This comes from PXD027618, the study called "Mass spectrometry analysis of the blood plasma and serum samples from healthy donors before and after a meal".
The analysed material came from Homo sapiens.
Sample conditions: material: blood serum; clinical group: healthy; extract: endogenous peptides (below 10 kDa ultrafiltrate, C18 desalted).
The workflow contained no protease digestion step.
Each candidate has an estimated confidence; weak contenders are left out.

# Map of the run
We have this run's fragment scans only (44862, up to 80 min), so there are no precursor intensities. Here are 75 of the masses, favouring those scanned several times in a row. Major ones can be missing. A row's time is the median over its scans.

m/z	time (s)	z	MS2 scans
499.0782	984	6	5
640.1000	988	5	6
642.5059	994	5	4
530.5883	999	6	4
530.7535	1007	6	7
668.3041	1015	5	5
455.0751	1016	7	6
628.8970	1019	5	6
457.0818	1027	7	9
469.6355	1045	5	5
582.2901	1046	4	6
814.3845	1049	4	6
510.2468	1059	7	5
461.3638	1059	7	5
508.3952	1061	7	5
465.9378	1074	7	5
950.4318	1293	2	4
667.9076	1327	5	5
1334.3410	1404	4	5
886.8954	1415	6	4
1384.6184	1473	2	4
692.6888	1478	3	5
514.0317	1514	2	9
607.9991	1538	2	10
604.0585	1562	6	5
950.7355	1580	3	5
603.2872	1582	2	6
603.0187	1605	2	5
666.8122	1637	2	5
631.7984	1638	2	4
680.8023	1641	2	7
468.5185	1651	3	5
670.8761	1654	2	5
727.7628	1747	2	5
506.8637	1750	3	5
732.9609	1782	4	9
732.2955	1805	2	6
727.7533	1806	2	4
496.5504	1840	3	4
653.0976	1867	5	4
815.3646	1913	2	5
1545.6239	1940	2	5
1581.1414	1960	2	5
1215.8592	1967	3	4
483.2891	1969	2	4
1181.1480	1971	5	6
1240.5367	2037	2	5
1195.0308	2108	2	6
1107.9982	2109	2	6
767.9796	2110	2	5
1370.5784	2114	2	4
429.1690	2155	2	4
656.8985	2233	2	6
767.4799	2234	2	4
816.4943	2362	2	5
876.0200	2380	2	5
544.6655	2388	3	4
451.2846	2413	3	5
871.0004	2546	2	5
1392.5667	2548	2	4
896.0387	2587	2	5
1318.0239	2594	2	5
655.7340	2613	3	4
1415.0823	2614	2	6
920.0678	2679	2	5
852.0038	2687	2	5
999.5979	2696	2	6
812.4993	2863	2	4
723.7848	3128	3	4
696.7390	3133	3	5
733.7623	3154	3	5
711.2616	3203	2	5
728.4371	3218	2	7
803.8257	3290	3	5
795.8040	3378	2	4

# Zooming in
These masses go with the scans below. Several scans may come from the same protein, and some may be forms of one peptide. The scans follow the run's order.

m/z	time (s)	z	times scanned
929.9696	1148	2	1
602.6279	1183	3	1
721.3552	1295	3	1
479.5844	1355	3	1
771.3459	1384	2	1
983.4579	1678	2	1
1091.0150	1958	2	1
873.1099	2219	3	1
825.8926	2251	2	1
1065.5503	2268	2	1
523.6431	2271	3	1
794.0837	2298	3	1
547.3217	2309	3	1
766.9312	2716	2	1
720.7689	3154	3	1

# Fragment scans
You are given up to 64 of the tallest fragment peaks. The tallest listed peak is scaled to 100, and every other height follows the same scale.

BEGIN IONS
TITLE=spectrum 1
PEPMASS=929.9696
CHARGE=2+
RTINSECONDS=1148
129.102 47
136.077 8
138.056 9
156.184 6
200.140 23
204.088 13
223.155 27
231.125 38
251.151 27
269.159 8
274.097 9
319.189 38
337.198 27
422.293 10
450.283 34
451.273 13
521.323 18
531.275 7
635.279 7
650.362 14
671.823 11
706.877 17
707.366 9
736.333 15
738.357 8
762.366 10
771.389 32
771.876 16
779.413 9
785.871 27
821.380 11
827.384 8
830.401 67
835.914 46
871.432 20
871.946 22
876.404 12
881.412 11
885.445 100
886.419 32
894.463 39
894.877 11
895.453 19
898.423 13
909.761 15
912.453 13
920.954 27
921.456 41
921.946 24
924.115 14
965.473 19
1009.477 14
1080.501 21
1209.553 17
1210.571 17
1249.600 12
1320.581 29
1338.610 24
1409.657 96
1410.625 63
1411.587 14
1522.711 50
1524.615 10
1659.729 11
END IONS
Candidate: AKHIAEEADRKYEEVA
P(correct): 99%
Source protein: Tropomyosin alpha-4 chain (TPM4, P67936) (or a close relative)
Identified fragments:
* 885.445 = b15(2+)
* 1409.657 = y12
* 830.401 = y14(2+)
* 1522.711 = y13
* 835.914 = b14(2+)
* 921.456 = precursor-17(2+)
* 894.463 = y7
* 319.189 = b3-18
* 450.283 = b4
* 771.389 = b13(2+)
* 1320.581 = y11-18
* 223.155 = int(HI-28)
* 920.954 = precursor-18(2+)
* 251.151 = int(HI)
* 337.198 = b3
* 1338.610 = y11
* 200.140 = b2
* 965.473 = b9
* 521.323 = b5
* 1209.553 = y10
* 706.877 = b12(2+)
* 1009.477 = y8
* 650.362 = b6
* 762.366 = b7-17
* 779.413 = b7
* 738.357 = y6
* 827.384 = b14-17(2+)
* 136.077 = Y immonium

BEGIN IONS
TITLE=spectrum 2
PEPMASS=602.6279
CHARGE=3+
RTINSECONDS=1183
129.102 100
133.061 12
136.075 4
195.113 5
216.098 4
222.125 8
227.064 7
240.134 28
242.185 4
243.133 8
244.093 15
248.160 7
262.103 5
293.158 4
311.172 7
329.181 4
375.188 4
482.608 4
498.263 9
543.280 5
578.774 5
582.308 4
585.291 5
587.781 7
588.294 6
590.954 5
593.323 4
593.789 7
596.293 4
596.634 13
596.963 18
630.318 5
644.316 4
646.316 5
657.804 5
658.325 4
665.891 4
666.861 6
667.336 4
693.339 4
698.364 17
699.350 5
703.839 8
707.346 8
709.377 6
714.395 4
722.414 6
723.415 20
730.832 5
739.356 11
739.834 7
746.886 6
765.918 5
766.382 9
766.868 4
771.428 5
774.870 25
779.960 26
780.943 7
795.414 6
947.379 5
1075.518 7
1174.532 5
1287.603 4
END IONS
Candidate: EKAADESERGMKVIEN
P(correct): 90%
Source protein: Tropomyosin alpha-4 chain (TPM4, P67936) (or a close relative)
Identified fragments:
* 240.134 = b2-18
* 774.870 = y14(2+)
* 596.963 = precursor-18(3+) M+1
* 244.093 = y2-18
* 596.634 = precursor-18(3+)
* 133.061 = y1
* 739.356 = y13(2+)
* 703.839 = y12(2+)
* 707.346 = b13-18(2+)
* 311.172 = b3-18
* 262.103 = y2
* 646.316 = y11(2+)
* 657.804 = b12-18(2+)
* 730.832 = y13-17(2+)
* 329.181 = b3
* 375.188 = y3

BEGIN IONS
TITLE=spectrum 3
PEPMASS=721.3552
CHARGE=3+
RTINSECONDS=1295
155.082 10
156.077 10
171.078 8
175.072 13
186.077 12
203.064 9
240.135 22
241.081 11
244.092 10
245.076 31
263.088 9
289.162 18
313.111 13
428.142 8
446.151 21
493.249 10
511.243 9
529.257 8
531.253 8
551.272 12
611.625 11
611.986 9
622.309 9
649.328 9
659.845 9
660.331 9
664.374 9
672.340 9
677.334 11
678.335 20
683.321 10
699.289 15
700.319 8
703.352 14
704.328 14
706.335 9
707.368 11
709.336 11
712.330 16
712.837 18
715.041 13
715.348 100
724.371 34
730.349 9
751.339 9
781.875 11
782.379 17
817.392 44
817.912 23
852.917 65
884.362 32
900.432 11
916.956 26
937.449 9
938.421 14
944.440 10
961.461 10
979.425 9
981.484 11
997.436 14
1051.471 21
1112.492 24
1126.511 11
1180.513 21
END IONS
Candidate: EAEKAADESERGMKVIENR
P(correct): 90%
Source protein: Tropomyosin alpha-4 chain (TPM4, P67936) (or a close relative)
Identified fragments:
* 715.348 = precursor-18(3+)
* 852.917 = y15(2+)
* 817.392 = y14(2+)
* 724.371 = y12(2+)
* 916.956 = y16(2+)
* 678.335 = y18(3+)
* 289.162 = y2
* 782.379 = y13(2+) M+1
* 781.875 = y13(2+)
* 981.484 = y17(2+)
* 659.845 = y11(2+)
* 937.449 = b17(2+)
* 511.243 = b5-18
* 529.257 = b5

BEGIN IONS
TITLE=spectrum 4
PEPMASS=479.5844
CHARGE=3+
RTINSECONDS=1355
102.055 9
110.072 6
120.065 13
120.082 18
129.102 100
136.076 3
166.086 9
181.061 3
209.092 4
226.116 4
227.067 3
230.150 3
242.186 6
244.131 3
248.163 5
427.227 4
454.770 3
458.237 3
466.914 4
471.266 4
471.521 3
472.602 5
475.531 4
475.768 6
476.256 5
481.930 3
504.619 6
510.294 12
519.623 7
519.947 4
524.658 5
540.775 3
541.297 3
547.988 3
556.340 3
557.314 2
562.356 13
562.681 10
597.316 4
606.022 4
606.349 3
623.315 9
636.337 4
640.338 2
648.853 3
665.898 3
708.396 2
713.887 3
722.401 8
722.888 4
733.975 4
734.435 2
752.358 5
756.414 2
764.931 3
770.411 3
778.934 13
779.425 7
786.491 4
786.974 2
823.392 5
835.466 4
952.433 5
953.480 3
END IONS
Candidate: DKLKEAETRAEF
P(correct): 99%
Source protein: Tropomyosin alpha-4 chain (TPM4, P67936) (or a close relative)
Identified fragments:
* 120.082 = F immonium
* 166.086 = y1
* 623.315 = y5
* 102.055 = E immonium
* 952.433 = y8
* 752.358 = y6
* 823.392 = y7
* 226.116 = b2-18
* 597.316 = y10(2+)
* 636.337 = b11(2+)
* 540.775 = y9(2+)
* 244.131 = b2
* 458.237 = b8(2+)

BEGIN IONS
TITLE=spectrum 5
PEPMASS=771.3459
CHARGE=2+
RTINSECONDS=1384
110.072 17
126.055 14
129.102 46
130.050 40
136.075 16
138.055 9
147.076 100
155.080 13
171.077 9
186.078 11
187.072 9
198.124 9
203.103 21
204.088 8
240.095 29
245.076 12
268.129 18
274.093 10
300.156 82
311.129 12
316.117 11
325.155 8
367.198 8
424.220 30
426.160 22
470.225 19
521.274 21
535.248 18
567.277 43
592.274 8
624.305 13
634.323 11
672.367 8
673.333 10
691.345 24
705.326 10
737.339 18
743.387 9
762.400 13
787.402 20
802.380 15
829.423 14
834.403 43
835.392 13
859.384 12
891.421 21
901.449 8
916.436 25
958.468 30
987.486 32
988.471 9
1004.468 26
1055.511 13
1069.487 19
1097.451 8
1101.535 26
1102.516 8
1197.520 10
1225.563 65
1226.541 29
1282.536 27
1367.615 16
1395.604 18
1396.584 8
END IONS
Candidate: (-17.03)-QQADEAEDRAQGLQ
P(correct): 99%
Source protein: Tropomyosin alpha-4 chain (TPM4, P67936)
Identified fragments:
* 147.076 = y1
* 300.156 = y3-17
* 130.050 = y1-17
* 987.486 = y9
* 240.095 = b2
* 1282.536 = b12
* 916.436 = y8
* 426.160 = b4
* 787.402 = y7
* 1395.604 = b13
* 1367.615 = a13
* 311.129 = b3
* 1097.451 = b10
* 672.367 = y6

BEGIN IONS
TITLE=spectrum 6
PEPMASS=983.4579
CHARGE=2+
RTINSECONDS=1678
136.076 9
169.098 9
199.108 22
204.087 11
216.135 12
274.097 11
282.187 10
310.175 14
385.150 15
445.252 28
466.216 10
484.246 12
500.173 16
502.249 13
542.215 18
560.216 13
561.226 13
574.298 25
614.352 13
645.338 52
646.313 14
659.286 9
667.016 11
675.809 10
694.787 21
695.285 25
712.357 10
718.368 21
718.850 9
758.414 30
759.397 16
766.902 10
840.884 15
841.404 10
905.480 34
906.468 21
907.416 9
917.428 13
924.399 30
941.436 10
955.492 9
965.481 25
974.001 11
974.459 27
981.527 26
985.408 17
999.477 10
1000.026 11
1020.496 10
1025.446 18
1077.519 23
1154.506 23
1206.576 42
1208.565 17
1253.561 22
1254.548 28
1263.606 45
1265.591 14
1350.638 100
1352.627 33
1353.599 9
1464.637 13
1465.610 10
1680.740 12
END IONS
Candidate: TPSPTTQVETPDLVDHDN
P(correct): 99%
Source protein: Tyrosine-protein phosphatase non-receptor type 12 (PTPN12, Q05209)
Identified fragments:
* 1350.638 = b13-17
* 924.399 = y8
* 974.459 = precursor-18(2+)
* 1154.506 = y10
* 1253.561 = y11
* 199.108 = b2
* 1025.446 = y9
* 500.173 = y4
* 840.884 = y15(2+)
* 385.150 = y3
* 917.428 = b17(2+)
* 1464.637 = y13-18
* 1680.740 = y15
* 484.246 = b5

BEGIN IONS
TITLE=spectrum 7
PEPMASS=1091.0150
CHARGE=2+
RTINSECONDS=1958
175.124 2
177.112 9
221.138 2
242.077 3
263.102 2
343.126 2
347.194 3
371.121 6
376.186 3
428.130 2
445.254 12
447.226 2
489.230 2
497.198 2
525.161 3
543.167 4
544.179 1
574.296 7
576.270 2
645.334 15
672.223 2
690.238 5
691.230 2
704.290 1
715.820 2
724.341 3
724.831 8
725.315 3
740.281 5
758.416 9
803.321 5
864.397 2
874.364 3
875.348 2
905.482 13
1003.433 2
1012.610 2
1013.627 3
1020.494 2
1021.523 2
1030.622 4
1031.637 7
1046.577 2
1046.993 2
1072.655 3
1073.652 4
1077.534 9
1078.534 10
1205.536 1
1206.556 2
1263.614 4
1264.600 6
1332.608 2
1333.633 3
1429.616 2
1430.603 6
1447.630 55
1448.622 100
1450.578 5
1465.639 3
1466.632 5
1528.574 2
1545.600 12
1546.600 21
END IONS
Candidate: AMKDEEKMEIQEMQLKEA
P(correct): 50%
Other contenders: AMKDEEKMELQEMQLKEA (10%)
Source protein: Tropomyosin alpha-4 chain (TPM4, P67936) (or a close relative), if the peptide is right
Identified fragments for the leading candidate:
* 1333.633 = b11
* 347.194 = y3
* 1046.993 = y17-17(2+)
* 1332.608 = y11-17
* 1205.536 = b10
* 704.290 = b6

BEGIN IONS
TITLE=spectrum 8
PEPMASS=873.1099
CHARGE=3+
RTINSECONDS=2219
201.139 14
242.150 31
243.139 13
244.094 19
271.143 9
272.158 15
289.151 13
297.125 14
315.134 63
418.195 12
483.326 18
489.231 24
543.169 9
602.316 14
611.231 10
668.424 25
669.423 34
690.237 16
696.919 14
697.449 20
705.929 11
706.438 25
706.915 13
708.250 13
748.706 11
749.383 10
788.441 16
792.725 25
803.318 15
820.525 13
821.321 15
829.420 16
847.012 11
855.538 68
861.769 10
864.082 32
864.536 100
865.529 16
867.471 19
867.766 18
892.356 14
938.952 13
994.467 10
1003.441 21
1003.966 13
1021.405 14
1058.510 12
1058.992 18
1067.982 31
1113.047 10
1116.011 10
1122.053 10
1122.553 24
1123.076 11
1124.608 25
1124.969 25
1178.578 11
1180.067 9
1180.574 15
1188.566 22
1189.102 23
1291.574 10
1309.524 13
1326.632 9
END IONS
Candidate: LQKLEEAEKAADESERGMKVIEN
P(correct): 60%
Source protein: Tropomyosin alpha-4 chain (TPM4, P67936) (or a close relative), if the peptide is right
Identified fragments:
* 1067.982 = y19(2+)
* 242.150 = b2
* 792.725 = y21(3+)
* 1122.553 = b20(2+) M+1
* 1188.566 = y21(2+)
* 244.094 = y2-18
* 1058.992 = y19-18(2+)
* 483.326 = b4
* 1180.574 = y21-17(2+) M+1
* 938.952 = y17(2+)
* 1058.510 = y9-17
* 1178.578 = b21(2+)
* 1116.011 = y20-17(2+)
* 1113.047 = b20-18(2+)
* 994.467 = y18-18(2+)
* 1122.053 = b20(2+)
* 1180.067 = y21-17(2+)

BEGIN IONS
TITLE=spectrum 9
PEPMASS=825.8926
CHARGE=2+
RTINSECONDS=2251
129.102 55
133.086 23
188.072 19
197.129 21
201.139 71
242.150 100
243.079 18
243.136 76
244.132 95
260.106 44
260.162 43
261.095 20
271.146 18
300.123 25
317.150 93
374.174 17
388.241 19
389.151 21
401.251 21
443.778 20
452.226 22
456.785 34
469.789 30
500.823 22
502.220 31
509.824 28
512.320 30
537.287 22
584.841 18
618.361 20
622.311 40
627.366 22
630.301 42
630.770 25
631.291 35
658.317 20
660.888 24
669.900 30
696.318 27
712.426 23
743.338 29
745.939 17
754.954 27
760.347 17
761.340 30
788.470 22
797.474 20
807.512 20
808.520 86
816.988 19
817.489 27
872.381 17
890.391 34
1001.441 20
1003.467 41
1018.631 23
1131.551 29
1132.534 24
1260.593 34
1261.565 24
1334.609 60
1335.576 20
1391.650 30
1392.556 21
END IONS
Candidate: KDEEKMEIQEMQL
P(correct): 85%
Other contenders: KDEEKMELQEMQL (15%)
Source protein: Tropomyosin alpha-4 chain (TPM4, P67936) (or a close relative)
Identified fragments for the leading candidate:
* 242.150 = y2-18
* 244.132 = b2
* 243.136 = y2-17
* 260.162 = y2
* 630.301 = b5
* 1003.467 = b8
* 631.291 = y10-17(2+)
* 890.391 = b7
* 1260.593 = b10
* 502.220 = b4
* 1391.650 = b11
* 761.340 = b6
* 1131.551 = b9
* 743.338 = b6-18
* 696.318 = b11(2+)
* 1261.565 = y10-17
* 1132.534 = y9-17
* 389.151 = int(QEM)
* 872.381 = b7-18
* 760.347 = b12(2+)
* 374.174 = y3-17

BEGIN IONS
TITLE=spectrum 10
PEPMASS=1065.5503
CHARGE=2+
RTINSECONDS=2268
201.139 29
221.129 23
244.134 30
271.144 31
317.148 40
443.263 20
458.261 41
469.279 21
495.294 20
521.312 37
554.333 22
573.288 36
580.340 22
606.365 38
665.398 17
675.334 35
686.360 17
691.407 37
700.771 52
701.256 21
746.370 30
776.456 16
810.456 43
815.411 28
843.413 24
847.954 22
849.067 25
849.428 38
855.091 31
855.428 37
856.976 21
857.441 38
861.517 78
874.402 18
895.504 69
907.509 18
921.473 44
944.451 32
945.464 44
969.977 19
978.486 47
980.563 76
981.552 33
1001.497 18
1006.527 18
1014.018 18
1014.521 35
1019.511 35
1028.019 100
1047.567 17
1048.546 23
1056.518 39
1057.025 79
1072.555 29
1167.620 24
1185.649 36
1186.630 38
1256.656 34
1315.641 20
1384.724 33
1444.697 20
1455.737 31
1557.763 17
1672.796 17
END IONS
Candidate: KTIDDLEEKLAQAKEENVG
P(correct): 99%
Source protein: Tropomyosin alpha-4 chain (TPM4, P67936)
Identified fragments:
* 1028.019 = b18(2+)
* 1057.025 = precursor-17(2+)
* 978.486 = b17(2+)
* 921.473 = b16(2+)
* 945.464 = y9
* 458.261 = b4
* 1056.518 = precursor-18(2+)
* 1186.630 = y11
* 1185.649 = b10
* 573.288 = b5
* 675.334 = y6
* 1019.511 = b18-17(2+)
* 1256.656 = b11
* 1384.724 = b12
* 944.451 = b8
* 1455.737 = b13
* 746.370 = y7
* 1072.555 = b9
* 815.411 = b7
* 1167.620 = b10-18
* 847.954 = b15-18(2+)
* 1444.697 = y13
* 969.977 = b17-17(2+)
* 1001.497 = y18(2+)
* 686.360 = b6

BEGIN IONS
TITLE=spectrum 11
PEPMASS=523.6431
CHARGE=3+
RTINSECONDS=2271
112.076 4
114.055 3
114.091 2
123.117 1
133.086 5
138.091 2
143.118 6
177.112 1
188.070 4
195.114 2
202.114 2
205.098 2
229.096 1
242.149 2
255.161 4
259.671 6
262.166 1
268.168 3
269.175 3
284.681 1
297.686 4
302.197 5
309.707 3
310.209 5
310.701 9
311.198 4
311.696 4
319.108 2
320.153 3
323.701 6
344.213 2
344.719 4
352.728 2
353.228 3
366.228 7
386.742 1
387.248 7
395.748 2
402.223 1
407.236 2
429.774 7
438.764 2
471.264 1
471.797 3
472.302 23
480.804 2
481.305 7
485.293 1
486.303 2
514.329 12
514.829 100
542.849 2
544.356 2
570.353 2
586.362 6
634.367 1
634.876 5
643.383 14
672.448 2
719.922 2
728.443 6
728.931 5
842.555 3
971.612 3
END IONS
Candidate: (+42.01)-AGLNSLEAVKRKIQ
P(correct): 90%
Source protein: Tropomyosin alpha-4 chain (TPM4, P67936)
Identified fragments:
* 643.383 = y11(2+)
* 728.443 = y13(2+)
* 586.362 = y10(2+)
* 634.876 = y11-17(2+)
* 114.055 = b1
* 971.612 = y8
* 842.555 = y7
* 672.448 = y5
* 542.849 = y9(2+)
* 242.149 = y2-18
* 719.922 = y13-17(2+)
* 486.303 = y8(2+)
* 544.356 = y4
* 634.367 = y11-18(2+)

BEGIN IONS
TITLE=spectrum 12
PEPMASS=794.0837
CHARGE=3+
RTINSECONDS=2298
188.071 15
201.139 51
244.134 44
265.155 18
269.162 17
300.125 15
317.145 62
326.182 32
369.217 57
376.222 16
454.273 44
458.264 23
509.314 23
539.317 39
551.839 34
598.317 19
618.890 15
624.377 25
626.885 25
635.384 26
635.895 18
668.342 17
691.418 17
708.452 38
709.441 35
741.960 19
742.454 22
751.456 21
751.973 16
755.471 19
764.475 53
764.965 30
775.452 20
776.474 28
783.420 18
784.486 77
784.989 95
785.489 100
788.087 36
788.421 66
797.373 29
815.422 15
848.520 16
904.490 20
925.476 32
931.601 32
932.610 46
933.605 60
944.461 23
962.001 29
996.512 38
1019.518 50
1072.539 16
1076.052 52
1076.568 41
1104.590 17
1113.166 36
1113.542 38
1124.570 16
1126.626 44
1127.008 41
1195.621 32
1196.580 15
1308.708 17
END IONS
Compared with scan 10, the neutral mass is about 250.14 Da heavier. Shared peaks include scan 10's b4, b7, b8 and b9. Shifted by that mass: that scan's y6 to 925.476 (y8 here), y7 to 996.512 (y9 here), y9 to 1195.621 (y11 here).
Candidate: KTIDDLEEKLAQAKEENVGLH
P(correct): 99%
Source protein: Tropomyosin alpha-4 chain (TPM4, P67936)
Identified fragments:
* 788.421 = precursor-17(3+)
* 1076.052 = y19(2+)
* 1019.518 = y18(2+)
* 996.512 = y9
* 788.087 = precursor-18(3+)
* 1195.621 = y11
* 925.476 = y8
* 326.182 = y3
* 962.001 = y17(2+)
* 797.373 = y7
* 944.461 = b8
* 458.264 = b4
* 904.490 = y16(2+)
* 598.317 = y11(2+)
* 783.420 = y14(2+)
* 269.162 = y2
* 668.342 = y6
* 1308.708 = y12
* 1104.590 = b20-17(2+)
* 1072.539 = b9
* 1124.570 = y10
* 815.422 = b7

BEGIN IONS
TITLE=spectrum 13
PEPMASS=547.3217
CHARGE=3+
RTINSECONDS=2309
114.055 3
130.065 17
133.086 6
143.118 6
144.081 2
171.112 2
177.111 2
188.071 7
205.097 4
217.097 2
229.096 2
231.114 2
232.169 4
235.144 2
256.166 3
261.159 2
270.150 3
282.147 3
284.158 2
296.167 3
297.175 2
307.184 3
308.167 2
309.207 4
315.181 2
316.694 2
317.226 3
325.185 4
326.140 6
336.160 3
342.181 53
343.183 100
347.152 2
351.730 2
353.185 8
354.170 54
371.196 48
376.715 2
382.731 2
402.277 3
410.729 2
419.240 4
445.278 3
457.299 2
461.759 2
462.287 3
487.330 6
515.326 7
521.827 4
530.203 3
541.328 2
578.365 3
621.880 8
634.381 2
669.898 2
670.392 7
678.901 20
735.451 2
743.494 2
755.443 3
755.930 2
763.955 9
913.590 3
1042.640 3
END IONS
Relative to scan 11, the neutral mass is about 71.04 Da heavier. Shared peaks include that scan's b1. Shifted by that mass, divided by the ion's charge: scan 11's y5 to 743.494 (y6 here), y7 to 913.590 (y8 here), y8 to 1042.640 (y9 here), y8(2+) to 521.827 (y9(2+) here), y9(2+) to 578.365 (y10(2+) here).
Candidate: (+42.01)-AGLNSLEAVKRKIQA
P(correct): 99%
Source protein: Tropomyosin alpha-4 chain (TPM4, P67936)
Identified fragments:
* 678.901 = y12(2+)
* 763.955 = y14(2+)
* 621.880 = y11(2+)
* 670.392 = y12-17(2+)
* 521.827 = y9(2+)
* 114.055 = b1
* 1042.640 = y9
* 913.590 = y8
* 578.365 = y10(2+)
* 755.443 = y14-17(2+)
* 256.166 = a3
* 743.494 = y6
* 669.898 = y12-18(2+)
* 284.158 = b3
* 541.328 = precursor-18(3+)
* 457.299 = y8(2+)
* 735.451 = y13(2+)

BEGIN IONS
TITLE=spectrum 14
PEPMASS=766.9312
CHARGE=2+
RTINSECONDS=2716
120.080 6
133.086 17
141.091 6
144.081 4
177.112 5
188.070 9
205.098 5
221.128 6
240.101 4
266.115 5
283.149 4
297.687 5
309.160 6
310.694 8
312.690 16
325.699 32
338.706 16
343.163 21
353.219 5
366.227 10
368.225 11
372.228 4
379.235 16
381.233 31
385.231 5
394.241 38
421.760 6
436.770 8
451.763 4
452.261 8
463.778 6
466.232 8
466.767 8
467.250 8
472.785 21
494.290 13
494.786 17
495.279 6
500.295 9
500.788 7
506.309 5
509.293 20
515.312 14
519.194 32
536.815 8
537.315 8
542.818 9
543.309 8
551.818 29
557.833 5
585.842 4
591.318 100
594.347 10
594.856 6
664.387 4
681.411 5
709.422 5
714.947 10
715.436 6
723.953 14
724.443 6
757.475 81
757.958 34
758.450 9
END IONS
Candidate: unassigned

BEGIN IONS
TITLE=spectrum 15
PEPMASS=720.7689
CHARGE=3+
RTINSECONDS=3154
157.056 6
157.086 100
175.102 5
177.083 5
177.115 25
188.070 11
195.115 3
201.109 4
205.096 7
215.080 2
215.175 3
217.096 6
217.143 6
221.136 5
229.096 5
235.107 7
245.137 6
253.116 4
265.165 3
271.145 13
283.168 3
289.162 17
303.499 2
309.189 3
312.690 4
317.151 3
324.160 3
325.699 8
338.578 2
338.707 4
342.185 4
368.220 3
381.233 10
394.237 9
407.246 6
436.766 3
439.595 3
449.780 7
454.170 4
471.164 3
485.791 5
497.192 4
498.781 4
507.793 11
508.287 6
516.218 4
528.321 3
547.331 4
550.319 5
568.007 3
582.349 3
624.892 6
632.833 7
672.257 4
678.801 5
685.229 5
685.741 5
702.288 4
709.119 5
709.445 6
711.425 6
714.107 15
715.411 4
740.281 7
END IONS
Candidate: no peptide assigned

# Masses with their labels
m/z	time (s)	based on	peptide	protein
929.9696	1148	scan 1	AKHIAEEADRKYEEVA	TPM4 (or a close relative)
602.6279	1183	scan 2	EKAADESERGMKVIEN	TPM4 (or a close relative)
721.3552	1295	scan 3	EAEKAADESERGMKVIENR	TPM4 (or a close relative)
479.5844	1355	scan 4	DKLKEAETRAEF	TPM4 (or a close relative)
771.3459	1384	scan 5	(-17.03)-QQADEAEDRAQGLQ	TPM4
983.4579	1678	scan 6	TPSPTTQVETPDLVDHDN	PTPN12
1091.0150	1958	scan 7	AMKDEEKMEIQEMQLKEA (uncertain)	TPM4 (or a close relative), if the peptide is right
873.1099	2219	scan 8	LQKLEEAEKAADESERGMKVIEN (uncertain)	TPM4 (or a close relative), if the peptide is right
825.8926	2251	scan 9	KDEEKMEIQEMQL	TPM4 (or a close relative)
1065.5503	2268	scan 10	KTIDDLEEKLAQAKEENVG	TPM4
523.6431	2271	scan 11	(+42.01)-AGLNSLEAVKRKIQ	TPM4
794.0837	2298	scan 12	KTIDDLEEKLAQAKEENVGLH	TPM4
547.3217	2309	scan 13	(+42.01)-AGLNSLEAVKRKIQA	TPM4
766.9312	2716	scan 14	unknown	-
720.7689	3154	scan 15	unknown	-

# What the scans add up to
- Scans 1, 2, 3, 4, 5, 9, 10, 11, 12 and 13: 10 peptides of Tropomyosin alpha-4 chain (TPM4, P67936). These scans cover residues 2-16, 19-32, 79-97, 100-112, 115-130, 194-205 and 215-235 of its 248 residues. 5 of the peptides could also come from a close relative. Scans 7 and 8 may belong here too.